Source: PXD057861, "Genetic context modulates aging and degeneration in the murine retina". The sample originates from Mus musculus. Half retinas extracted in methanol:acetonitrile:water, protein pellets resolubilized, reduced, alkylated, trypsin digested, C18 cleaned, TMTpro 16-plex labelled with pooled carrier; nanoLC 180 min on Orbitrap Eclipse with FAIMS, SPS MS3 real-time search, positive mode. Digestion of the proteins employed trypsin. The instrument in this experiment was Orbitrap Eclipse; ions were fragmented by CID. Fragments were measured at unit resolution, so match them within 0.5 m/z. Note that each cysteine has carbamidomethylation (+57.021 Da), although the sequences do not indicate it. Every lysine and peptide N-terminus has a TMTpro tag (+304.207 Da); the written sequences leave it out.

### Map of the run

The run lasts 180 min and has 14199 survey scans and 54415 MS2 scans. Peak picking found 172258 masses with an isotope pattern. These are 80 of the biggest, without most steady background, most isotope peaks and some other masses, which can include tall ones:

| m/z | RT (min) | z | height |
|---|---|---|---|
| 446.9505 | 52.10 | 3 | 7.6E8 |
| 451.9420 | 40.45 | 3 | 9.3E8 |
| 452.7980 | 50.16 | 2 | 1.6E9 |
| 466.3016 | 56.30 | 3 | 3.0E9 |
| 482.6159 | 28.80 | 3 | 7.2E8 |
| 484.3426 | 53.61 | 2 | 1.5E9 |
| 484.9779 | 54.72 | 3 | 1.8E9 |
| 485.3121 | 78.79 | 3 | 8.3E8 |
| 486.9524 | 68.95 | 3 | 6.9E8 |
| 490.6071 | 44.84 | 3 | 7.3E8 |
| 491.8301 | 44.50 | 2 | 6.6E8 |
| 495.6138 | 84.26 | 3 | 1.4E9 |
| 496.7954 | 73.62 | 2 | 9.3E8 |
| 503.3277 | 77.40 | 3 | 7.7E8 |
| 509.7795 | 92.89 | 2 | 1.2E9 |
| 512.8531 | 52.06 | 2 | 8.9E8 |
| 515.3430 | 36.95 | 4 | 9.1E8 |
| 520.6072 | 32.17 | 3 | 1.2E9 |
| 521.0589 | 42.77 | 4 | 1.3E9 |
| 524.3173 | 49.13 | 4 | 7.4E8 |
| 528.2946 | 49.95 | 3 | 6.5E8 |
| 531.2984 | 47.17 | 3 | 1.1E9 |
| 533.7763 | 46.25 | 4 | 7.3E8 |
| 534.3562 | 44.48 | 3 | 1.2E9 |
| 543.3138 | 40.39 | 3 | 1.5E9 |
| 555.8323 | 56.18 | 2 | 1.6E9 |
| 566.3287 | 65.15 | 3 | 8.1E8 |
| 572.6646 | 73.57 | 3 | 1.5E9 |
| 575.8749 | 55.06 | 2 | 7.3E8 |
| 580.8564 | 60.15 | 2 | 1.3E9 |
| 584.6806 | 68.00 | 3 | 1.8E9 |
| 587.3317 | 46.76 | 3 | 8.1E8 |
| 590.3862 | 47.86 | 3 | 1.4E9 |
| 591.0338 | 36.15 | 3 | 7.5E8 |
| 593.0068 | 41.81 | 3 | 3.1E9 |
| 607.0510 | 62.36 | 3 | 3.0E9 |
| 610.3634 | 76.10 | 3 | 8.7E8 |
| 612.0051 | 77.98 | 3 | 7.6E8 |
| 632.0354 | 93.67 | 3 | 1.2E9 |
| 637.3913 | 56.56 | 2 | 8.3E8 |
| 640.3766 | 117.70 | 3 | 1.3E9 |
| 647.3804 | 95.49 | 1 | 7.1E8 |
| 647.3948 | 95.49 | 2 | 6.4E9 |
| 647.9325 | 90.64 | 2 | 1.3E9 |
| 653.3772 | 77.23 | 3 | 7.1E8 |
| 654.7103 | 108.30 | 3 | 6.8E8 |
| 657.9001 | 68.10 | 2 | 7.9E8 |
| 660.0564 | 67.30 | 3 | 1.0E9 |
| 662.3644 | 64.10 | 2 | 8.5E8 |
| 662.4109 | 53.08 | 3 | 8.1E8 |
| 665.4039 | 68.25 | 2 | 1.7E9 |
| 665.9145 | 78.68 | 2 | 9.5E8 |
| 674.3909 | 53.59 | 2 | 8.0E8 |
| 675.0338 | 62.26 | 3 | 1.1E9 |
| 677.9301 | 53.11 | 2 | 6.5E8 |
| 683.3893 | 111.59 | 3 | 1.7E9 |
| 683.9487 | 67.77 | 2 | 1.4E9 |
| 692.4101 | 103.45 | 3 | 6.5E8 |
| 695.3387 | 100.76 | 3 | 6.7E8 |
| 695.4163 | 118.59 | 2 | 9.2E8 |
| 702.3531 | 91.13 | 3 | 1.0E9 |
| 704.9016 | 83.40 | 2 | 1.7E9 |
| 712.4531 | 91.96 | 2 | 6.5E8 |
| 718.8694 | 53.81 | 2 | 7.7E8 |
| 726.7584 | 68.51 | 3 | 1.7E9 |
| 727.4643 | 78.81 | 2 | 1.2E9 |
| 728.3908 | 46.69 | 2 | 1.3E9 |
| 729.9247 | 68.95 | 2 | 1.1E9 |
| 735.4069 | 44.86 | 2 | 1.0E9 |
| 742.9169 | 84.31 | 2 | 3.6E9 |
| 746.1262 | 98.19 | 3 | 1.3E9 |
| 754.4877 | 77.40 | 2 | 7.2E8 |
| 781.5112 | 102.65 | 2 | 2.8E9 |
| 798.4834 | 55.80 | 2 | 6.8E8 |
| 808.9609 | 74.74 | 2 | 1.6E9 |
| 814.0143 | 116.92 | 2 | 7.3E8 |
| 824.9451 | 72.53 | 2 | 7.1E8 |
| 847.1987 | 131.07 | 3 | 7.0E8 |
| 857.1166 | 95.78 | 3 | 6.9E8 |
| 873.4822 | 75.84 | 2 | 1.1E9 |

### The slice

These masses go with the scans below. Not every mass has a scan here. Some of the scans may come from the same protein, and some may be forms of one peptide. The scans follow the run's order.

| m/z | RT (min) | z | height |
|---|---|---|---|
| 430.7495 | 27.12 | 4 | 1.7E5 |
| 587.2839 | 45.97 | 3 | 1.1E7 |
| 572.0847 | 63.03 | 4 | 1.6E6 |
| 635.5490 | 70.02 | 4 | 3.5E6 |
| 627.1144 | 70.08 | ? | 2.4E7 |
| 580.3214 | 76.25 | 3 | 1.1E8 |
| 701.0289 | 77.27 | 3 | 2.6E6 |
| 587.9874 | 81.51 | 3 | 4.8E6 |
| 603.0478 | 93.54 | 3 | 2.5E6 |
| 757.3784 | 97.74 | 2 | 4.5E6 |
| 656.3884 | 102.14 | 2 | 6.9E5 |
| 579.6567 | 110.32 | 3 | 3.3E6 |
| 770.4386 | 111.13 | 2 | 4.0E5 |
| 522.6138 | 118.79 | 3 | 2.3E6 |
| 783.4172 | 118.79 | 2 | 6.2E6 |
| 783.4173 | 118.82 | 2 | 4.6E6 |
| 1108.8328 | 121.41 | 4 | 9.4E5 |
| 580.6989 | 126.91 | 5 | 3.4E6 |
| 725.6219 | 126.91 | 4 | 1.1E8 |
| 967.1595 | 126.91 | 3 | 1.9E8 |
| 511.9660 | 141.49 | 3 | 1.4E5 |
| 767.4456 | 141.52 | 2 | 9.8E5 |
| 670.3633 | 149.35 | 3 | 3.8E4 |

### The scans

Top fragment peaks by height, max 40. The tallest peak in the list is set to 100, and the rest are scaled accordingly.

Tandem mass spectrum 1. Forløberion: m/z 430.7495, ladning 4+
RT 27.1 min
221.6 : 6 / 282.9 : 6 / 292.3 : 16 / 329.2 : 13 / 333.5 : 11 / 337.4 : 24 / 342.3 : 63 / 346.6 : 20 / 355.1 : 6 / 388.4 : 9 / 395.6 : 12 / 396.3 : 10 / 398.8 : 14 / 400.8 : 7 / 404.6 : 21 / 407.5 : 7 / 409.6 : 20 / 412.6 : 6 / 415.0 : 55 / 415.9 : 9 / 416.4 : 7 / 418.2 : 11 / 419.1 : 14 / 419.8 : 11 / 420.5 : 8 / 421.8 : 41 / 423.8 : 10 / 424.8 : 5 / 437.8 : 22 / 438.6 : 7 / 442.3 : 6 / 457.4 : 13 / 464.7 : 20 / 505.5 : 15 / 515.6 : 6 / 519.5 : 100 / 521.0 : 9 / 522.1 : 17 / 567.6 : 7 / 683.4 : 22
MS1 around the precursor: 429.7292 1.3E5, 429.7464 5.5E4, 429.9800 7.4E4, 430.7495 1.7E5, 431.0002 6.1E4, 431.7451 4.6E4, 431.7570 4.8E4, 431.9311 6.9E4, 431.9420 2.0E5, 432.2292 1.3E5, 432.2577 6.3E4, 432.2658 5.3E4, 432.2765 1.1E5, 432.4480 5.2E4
Suggested sequence: HKYPEQPGR - fairly confident
Assigned peaks:
329.2,y3
342.3,y6++
415.0,y7-H2O++
423.8,y7++
437.8,b2++
442.3,b1
457.4,y4
519.5,b3++
683.4,y6

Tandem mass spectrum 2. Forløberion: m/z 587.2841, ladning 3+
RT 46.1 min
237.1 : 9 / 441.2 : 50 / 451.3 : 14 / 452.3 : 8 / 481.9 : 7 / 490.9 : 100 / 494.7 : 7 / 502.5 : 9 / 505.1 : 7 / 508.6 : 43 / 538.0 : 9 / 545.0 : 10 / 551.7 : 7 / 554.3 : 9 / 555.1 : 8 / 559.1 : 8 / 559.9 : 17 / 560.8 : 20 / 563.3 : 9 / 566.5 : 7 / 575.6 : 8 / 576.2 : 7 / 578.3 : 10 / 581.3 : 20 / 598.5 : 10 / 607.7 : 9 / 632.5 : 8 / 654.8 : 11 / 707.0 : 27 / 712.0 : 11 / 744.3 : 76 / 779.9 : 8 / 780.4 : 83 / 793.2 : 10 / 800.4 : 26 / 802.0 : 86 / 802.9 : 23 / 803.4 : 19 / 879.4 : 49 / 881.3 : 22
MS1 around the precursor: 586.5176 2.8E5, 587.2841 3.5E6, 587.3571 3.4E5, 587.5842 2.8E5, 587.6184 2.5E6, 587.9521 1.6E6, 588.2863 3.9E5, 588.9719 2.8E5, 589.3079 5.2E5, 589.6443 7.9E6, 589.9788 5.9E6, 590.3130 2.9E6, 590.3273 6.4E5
Suggested sequence: VTCDVHYENYR - confident
Assigned peaks:
441.2,y6++
481.9,y7-H2O++
490.9,y7++
508.6,b6++
581.3,y4
654.8,b8++
712.0,b9++
744.3,y5
780.4,b4
879.4,b5
881.3,y6

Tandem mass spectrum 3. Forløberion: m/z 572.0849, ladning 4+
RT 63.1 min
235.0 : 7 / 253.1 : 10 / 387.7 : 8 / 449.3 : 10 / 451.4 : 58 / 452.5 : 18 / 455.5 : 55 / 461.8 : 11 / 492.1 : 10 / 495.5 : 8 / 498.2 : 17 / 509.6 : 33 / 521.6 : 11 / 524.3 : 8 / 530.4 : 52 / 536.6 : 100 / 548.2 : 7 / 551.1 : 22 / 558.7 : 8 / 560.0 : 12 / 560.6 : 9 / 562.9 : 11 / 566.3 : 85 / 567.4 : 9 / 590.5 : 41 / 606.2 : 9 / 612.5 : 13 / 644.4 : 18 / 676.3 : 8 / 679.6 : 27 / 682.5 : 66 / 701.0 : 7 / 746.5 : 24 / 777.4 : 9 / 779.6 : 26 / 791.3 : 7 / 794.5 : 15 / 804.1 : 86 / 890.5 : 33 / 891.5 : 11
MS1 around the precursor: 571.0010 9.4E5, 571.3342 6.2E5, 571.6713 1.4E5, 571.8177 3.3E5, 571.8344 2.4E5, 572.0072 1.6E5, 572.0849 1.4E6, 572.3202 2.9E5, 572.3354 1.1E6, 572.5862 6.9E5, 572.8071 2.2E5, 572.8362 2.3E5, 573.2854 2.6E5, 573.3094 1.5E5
Suggested sequence: LATPEDKQDIDK - confident
Assigned peaks:
451.4,y1
452.5,y1 isotope
461.8,y5++
566.3,y2
567.4,y2 isotope
590.5,b3
679.6,y3
682.5,b7++
746.5,b8++
777.4,y4-NH3
794.5,y4
804.1,b9++

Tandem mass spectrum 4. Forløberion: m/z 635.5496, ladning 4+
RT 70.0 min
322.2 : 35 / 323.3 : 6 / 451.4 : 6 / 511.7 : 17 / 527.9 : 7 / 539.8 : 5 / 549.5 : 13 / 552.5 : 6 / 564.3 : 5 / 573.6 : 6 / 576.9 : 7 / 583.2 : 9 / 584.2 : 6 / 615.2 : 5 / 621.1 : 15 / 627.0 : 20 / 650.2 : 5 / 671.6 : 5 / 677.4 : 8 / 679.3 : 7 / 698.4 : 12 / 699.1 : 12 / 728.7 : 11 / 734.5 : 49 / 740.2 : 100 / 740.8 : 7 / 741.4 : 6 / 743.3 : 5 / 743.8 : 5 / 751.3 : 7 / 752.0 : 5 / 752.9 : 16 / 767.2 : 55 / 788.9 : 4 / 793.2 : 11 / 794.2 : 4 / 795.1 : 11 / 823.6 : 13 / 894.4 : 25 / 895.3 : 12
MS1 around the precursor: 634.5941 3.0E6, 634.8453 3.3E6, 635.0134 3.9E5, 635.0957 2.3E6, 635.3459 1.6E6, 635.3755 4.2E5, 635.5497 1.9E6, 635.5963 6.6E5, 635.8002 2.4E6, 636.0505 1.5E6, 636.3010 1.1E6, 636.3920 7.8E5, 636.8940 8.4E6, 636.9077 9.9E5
Suggested sequence: YCCEHLLDHITNNQDFR - confident
Assigned peaks:
322.2,y2
511.7,b9+++
527.9,b5++
549.5,b10+++
583.2,b11+++
621.1,b12+++ or y10-H2O++
679.3,y5
698.4,b8++
740.2,b15+++
767.2,b9++
793.2,y6
794.2,y6 isotope
823.6,b10++
894.4,y7
895.3,y7 isotope

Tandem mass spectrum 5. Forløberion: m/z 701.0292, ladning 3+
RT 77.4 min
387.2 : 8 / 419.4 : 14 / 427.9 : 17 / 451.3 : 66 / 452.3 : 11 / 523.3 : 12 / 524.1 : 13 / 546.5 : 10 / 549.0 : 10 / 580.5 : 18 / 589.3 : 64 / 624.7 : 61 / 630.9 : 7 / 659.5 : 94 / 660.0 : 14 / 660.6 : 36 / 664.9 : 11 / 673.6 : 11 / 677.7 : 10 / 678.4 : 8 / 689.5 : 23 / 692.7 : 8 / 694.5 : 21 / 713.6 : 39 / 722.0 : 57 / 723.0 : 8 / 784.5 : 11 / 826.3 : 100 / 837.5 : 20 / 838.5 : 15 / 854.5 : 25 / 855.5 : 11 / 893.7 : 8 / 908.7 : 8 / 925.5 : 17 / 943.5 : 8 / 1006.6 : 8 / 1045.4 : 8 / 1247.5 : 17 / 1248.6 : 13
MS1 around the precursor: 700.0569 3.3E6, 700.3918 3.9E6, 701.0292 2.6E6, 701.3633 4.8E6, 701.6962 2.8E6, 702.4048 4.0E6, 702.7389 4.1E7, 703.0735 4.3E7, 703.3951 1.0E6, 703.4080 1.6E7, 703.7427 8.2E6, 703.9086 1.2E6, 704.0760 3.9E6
Suggested sequence: QLLPCEMACNEK - confident
Assigned peaks:
427.9,y4++
451.3,y1
452.3,y1 isotope
523.3,b6++
546.5,b2
580.5,y2
589.3,b7++
624.7,b8++
659.5,b3
673.6,y8++
694.5,y3
722.0,y9++
826.3,b11++
837.5,y4-NH3
854.5,y4
855.5,y4 isotope
908.7,y5-NH3
925.5,y5
1045.4,b6
1247.5,b8
1248.6,b8 isotope

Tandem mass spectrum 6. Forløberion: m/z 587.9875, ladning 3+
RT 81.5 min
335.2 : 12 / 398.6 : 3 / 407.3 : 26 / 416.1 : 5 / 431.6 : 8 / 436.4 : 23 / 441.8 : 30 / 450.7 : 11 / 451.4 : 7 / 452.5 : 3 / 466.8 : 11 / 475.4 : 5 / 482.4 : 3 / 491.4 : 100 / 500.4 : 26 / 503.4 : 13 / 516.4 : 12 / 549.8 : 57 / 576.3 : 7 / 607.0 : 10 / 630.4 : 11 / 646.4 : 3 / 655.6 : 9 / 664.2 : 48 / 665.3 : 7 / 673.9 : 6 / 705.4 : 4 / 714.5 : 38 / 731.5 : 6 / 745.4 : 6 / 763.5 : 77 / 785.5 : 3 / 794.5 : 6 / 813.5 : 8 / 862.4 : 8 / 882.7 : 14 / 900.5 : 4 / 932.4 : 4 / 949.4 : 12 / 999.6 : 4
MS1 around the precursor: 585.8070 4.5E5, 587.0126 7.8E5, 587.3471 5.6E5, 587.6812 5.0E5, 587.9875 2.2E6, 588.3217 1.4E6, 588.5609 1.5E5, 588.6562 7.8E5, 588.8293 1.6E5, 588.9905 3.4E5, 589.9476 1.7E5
Suggested sequence: PTPNVSVVDLTCR - confident
Assigned peaks:
335.2,y2
407.3,b5++
436.4,y3
441.8,b6-H2O++
450.7,b6++
491.4,b7-H2O++
500.4,b7++
503.4,b2
549.8,b8++
630.4,y11++
646.4,y5-H2O
664.2,y5 or b10++
705.4,b11-H2O++
714.5,b4 or b11++
745.4,y6-H2O
763.5,y6
794.5,b12++
813.5,b5
862.4,y7
900.5,b6
949.4,y8
999.6,b7

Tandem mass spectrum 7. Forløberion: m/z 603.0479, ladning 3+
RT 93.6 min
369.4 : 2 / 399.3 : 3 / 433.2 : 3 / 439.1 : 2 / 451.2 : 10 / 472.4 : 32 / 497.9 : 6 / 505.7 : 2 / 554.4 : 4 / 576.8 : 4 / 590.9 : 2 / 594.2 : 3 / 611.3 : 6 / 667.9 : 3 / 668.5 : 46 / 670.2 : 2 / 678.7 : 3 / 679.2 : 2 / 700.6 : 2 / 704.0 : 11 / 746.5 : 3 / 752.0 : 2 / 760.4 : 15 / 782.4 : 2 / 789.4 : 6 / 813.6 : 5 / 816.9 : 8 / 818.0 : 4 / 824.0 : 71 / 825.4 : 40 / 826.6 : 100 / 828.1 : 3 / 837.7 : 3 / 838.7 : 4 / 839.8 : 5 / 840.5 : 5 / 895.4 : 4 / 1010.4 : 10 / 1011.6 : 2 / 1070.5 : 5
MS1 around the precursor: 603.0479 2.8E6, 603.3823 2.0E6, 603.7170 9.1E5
Suggested sequence: KQELLDALIR - confident
Assigned peaks:
369.4,b1++
472.4,y4
497.9,b3++
554.4,b4++
668.5,b6++
700.6,y6
704.0,b7++
760.4,b8++
813.6,y7
816.9,b9++
837.7,a2
1070.5,y9

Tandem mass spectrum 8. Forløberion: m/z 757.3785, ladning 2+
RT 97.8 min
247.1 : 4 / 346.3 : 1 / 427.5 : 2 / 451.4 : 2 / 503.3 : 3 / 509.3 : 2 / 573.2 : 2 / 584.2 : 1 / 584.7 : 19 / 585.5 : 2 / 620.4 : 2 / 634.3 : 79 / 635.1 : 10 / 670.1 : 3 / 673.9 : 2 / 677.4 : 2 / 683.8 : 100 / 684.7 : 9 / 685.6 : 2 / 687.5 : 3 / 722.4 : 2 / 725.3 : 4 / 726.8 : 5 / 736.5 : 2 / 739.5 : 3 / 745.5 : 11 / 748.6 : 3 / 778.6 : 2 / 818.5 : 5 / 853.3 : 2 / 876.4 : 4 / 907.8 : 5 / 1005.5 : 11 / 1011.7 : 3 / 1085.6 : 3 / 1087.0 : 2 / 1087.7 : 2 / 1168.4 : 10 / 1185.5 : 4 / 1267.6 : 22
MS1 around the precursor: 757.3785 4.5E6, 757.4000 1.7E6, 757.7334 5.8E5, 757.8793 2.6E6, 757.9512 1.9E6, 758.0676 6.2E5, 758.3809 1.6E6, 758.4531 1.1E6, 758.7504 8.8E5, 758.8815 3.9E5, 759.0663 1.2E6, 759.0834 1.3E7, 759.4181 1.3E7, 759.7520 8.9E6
Suggested sequence: WGEAGAEYVVE - fairly confident
Assigned peaks:
247.1,y2
509.3,y4
620.4,y5-H2O
677.4,b3
876.4,b6
1005.5,b7
1168.4,b8
1267.6,b9

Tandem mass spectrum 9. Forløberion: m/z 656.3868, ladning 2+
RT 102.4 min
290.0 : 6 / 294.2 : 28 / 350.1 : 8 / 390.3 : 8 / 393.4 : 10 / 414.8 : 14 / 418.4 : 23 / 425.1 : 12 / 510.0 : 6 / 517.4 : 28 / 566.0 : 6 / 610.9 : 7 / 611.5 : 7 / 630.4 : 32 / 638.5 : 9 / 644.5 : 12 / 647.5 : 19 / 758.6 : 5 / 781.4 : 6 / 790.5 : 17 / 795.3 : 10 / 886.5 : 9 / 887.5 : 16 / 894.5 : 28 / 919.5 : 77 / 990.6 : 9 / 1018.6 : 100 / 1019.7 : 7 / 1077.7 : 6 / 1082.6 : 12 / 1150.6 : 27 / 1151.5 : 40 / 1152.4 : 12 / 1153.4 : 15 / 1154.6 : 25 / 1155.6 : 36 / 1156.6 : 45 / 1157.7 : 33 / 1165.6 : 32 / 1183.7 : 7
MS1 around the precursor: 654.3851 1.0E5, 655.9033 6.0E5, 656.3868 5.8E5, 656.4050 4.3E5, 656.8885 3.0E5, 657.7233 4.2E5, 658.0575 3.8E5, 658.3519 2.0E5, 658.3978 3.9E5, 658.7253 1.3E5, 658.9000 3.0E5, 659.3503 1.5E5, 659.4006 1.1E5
Suggested sequence: no peptide assigned

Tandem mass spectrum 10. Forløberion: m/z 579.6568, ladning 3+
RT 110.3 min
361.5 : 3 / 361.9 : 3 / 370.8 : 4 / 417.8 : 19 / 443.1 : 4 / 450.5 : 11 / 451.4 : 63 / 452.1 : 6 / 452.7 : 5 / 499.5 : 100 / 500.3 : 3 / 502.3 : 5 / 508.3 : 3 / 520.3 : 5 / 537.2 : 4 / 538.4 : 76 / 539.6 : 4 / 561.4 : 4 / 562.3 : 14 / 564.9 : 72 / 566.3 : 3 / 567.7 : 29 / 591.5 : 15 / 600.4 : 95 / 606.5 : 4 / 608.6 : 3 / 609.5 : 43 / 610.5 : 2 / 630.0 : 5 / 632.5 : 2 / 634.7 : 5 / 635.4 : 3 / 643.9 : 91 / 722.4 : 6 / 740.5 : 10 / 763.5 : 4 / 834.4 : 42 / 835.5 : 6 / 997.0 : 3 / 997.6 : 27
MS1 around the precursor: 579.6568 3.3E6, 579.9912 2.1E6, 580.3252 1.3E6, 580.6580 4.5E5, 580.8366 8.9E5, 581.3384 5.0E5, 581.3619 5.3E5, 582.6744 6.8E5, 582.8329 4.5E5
Suggested sequence: VDLMAYMASK - confident
Assigned peaks:
370.8,y4++
417.8,b5++
451.4,y1
499.5,b6++
538.4,y2
539.6,y2 isotope
564.9,b7++
591.5,b8-H2O++ or y3-H2O
600.4,b8++
609.5,y3
610.5,y3 isotope
632.5,b3
643.9,b9++
722.4,y4-H2O
740.5,y4
763.5,b4
834.4,b5
835.5,b5 isotope
997.6,b6

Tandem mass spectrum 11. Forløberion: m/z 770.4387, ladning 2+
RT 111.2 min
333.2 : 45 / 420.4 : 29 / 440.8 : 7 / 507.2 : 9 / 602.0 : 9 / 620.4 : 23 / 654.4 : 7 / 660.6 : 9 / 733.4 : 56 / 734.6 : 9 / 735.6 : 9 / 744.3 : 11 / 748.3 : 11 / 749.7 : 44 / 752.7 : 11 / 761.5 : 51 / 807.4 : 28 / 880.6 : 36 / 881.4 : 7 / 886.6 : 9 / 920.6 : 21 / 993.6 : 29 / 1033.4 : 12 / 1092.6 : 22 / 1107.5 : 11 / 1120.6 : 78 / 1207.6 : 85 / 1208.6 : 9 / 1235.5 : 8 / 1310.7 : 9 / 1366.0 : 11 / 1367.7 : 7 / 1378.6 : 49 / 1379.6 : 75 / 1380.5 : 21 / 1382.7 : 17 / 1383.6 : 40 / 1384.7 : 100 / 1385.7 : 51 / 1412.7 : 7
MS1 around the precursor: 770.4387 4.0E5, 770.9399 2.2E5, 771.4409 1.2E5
Suggested sequence: DSLIFLVDASR - confident
Assigned peaks:
333.2,y3
420.4,b1
507.2,b2
620.4,b3
660.6,y6
733.4,b4
734.6,b4 isotope
761.5,prec-H2O++
807.4,y7
880.6,b5
920.6,y8
993.6,b6
1033.4,y9
1092.6,b7
1120.6,y10
1207.6,b8
1208.6,b8 isotope
1366.0,b10

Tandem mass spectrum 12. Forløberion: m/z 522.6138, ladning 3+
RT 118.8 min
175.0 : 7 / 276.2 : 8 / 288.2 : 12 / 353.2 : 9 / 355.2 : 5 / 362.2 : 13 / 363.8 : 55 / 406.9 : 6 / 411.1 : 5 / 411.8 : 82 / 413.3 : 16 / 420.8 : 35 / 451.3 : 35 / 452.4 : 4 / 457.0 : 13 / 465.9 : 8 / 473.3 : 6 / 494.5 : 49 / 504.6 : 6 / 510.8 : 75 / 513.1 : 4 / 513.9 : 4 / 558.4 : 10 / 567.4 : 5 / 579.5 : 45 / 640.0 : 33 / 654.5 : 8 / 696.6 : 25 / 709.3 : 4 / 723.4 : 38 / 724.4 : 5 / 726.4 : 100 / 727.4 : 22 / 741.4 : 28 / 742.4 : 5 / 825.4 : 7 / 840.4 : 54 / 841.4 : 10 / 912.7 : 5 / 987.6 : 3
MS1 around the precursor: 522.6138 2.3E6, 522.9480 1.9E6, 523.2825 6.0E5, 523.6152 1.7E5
Suggested sequence: DFSSVFQYLR - confident
Assigned peaks:
175.0,y1
288.2,y2
363.8,y5++
411.8,b5-H2O++
413.3,y6++
420.8,b5++
451.3,y3
452.4,y3 isotope
457.0,y7++
494.5,b6++
558.4,b7++
567.4,b2
579.5,y4
640.0,b8++
654.5,b3
696.6,b9++
723.4,b4-H2O
724.4,b4-H2O isotope
726.4,y5
727.4,y5 isotope
741.4,b4
742.4,b4 isotope
825.4,y6
840.4,b5
841.4,b5 isotope
987.6,b6

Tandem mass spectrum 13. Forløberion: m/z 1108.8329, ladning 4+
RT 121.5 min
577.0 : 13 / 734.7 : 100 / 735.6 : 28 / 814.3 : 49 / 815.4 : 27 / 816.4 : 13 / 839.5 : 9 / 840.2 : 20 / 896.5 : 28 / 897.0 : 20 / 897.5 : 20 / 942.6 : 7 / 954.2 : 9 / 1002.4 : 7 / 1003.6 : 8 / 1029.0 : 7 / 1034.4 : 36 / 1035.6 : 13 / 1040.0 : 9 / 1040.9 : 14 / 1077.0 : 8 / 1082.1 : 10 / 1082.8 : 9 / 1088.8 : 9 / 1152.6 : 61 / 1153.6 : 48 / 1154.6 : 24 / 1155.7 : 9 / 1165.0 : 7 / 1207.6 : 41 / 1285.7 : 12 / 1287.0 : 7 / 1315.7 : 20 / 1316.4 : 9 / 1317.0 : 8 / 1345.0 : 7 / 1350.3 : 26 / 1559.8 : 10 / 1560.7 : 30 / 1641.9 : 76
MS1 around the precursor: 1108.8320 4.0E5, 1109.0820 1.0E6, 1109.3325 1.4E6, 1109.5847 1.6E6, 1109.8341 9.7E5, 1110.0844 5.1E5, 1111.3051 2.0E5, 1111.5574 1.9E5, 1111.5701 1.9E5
Suggested sequence: QVYQIVKPLNPNFCFLQCTSAYPLQPEDANLR - fairly confident
Assigned peaks:
577.0,y10++
734.7,b7++
814.3,y7
815.4,y7 isotope
839.5,b9++
896.5,b10++
942.6,y8
1002.4,b12++
1152.6,y10
1153.6,y10 isotope
1285.7,b16++
1315.7,y11
1559.8,b21++

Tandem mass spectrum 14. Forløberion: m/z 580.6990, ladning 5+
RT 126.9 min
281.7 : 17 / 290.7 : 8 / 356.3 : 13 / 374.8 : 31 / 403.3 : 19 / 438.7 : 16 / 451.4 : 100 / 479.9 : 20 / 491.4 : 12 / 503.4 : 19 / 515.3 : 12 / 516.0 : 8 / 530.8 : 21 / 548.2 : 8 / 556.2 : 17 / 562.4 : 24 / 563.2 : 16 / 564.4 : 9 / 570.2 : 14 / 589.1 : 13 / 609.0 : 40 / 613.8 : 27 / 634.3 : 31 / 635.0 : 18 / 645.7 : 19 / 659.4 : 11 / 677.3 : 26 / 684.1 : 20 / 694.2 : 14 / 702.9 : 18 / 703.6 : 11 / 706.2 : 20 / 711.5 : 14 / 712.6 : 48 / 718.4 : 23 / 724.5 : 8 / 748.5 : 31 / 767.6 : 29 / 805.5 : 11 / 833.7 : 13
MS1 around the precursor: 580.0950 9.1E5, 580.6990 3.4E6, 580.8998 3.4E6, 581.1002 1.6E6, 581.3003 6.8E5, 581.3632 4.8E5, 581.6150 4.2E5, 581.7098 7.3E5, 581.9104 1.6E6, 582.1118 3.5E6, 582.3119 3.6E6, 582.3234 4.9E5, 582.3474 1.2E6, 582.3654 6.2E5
Suggested sequence: WGEAGAEYVVESTGVFTTMEK - confident
Assigned peaks:
356.3,y3++
374.8,b4++
451.4,y1
491.4,b1
548.2,b2
562.4,y2-H2O
609.0,y8++
659.4,b3-H2O or y9++
677.3,b3
684.1,b10++
702.9,y10++
711.5,y3
748.5,b4 or b11++
767.6,y11++
805.5,b5

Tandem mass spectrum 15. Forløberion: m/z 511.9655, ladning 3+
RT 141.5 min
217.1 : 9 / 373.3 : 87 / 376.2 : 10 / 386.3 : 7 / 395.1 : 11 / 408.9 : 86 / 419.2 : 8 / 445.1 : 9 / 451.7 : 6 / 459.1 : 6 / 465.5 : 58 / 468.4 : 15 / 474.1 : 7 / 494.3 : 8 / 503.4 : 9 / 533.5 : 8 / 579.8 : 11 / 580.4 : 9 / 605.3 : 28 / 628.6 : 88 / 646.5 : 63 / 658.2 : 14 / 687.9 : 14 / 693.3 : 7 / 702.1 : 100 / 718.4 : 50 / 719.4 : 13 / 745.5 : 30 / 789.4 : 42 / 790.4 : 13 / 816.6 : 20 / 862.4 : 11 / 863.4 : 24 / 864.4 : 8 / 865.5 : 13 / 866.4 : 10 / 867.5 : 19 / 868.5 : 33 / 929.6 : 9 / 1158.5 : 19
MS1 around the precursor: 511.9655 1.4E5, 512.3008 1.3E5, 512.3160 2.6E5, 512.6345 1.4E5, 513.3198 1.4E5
Suggested sequence: VEIVAINDPFI - confident
Assigned peaks:
373.3,b4++
376.2,y3
386.3,y7-H2O++
408.9,b5++
465.5,b6++
579.8,b8++
605.3,y5
628.6,b9++
646.5,b3
702.1,b10++
718.4,y6
719.4,y6 isotope
745.5,b4
789.4,y7
790.4,y7 isotope
816.6,b5
929.6,b6
1158.5,b8

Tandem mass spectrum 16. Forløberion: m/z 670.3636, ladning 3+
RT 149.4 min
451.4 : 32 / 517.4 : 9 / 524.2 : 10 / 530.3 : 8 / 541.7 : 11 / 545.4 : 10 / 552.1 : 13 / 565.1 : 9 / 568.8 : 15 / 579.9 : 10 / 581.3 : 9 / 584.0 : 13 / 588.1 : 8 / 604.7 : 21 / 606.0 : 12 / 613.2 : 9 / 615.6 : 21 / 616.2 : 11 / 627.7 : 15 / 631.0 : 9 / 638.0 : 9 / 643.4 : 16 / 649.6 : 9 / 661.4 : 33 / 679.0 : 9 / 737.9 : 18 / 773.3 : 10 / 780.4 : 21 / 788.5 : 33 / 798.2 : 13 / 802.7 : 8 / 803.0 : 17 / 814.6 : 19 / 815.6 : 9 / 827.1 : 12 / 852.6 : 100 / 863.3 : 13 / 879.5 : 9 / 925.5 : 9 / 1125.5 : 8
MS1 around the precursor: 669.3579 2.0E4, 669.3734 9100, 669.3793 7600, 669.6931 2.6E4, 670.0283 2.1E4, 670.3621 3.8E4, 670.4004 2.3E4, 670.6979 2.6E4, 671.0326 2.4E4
Suggested sequence: VIISAPSADAPMFVMGV - fairly confident
Assigned peaks:
517.4,b2
579.9,b9++
615.6,b10++
780.4,y7
788.5,b5
803.0,b13++
852.6,b14++

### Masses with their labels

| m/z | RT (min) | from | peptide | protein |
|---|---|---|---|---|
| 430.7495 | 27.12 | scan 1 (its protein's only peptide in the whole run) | HKYPEQPGR | Rxra (rests on one peptide) |
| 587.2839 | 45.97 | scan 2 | VTCDVHYENYR | Septin5 |
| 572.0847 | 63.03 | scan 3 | LATPEDKQDIDK | Septin5 |
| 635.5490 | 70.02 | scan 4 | YCCEHLLDHITNNQDFR | Ppm1a |
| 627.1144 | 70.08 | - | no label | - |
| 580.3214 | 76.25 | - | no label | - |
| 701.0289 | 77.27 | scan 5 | QLLPCEMACNEK | Nans |
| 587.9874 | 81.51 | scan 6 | PTPNVSVVDLTCR | Gapdh (or a close relative) |
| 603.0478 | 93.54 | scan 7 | KQELLDALIR | Xrcc6 |
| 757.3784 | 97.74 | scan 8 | WGEAGAEYVVE | Gapdh |
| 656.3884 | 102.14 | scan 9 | no label | - |
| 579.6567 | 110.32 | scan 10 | VDLMAYMASK | Gapdh |
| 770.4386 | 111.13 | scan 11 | DSLIFLVDASR | Xrcc6 |
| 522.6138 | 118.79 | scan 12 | DFSSVFQYLR | Hibadh |
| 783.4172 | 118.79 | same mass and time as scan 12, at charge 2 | DFSSVFQYLR | Hibadh |
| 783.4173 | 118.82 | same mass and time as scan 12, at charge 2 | DFSSVFQYLR | Hibadh |
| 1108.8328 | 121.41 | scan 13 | QVYQIVKPLNPNFCFLQCTSAYPLQPEDANLR | Nans |
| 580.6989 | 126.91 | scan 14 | WGEAGAEYVVESTGVFTTMEK | Gapdh |
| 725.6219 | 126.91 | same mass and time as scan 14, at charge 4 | WGEAGAEYVVESTGVFTTMEK | Gapdh |
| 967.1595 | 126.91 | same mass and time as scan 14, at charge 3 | WGEAGAEYVVESTGVFTTMEK | Gapdh |
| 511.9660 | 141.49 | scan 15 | VEIVAINDPFI | Gapdh |
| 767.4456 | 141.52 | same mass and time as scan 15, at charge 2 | VEIVAINDPFI | Gapdh |
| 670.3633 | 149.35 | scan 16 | VIISAPSADAPMFVMGV | Gapdh |

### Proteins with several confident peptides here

- Scans 2 and 3: 2 peptides of Septin-5 (Septin5, Q9Z2Q6). These scans cover residues 11-22 and 298-308 of its 369 residues.
- Scans 5 and 13: 2 peptides of N-acetylneuraminate-9-phosphate synthase (Nans, Q99J77). These scans cover residues 167-198 and 279-290 of its 359 residues.
- Scans 6, 8, 10, 14, 15 and 16: 6 peptides of Glyceraldehyde-3-phosphate dehydrogenase (Gapdh, P16858). These scans cover residues 26-36, 85-105, 117-133, 234-246 and 323-332 of its 333 residues. 1 of the peptides could also come from a close relative.
- Scans 7 and 11: 2 peptides of X-ray repair cross-complementing protein 6 (Xrcc6, P23475). These scans cover residues 34-44 and 594-603 of its 608 residues.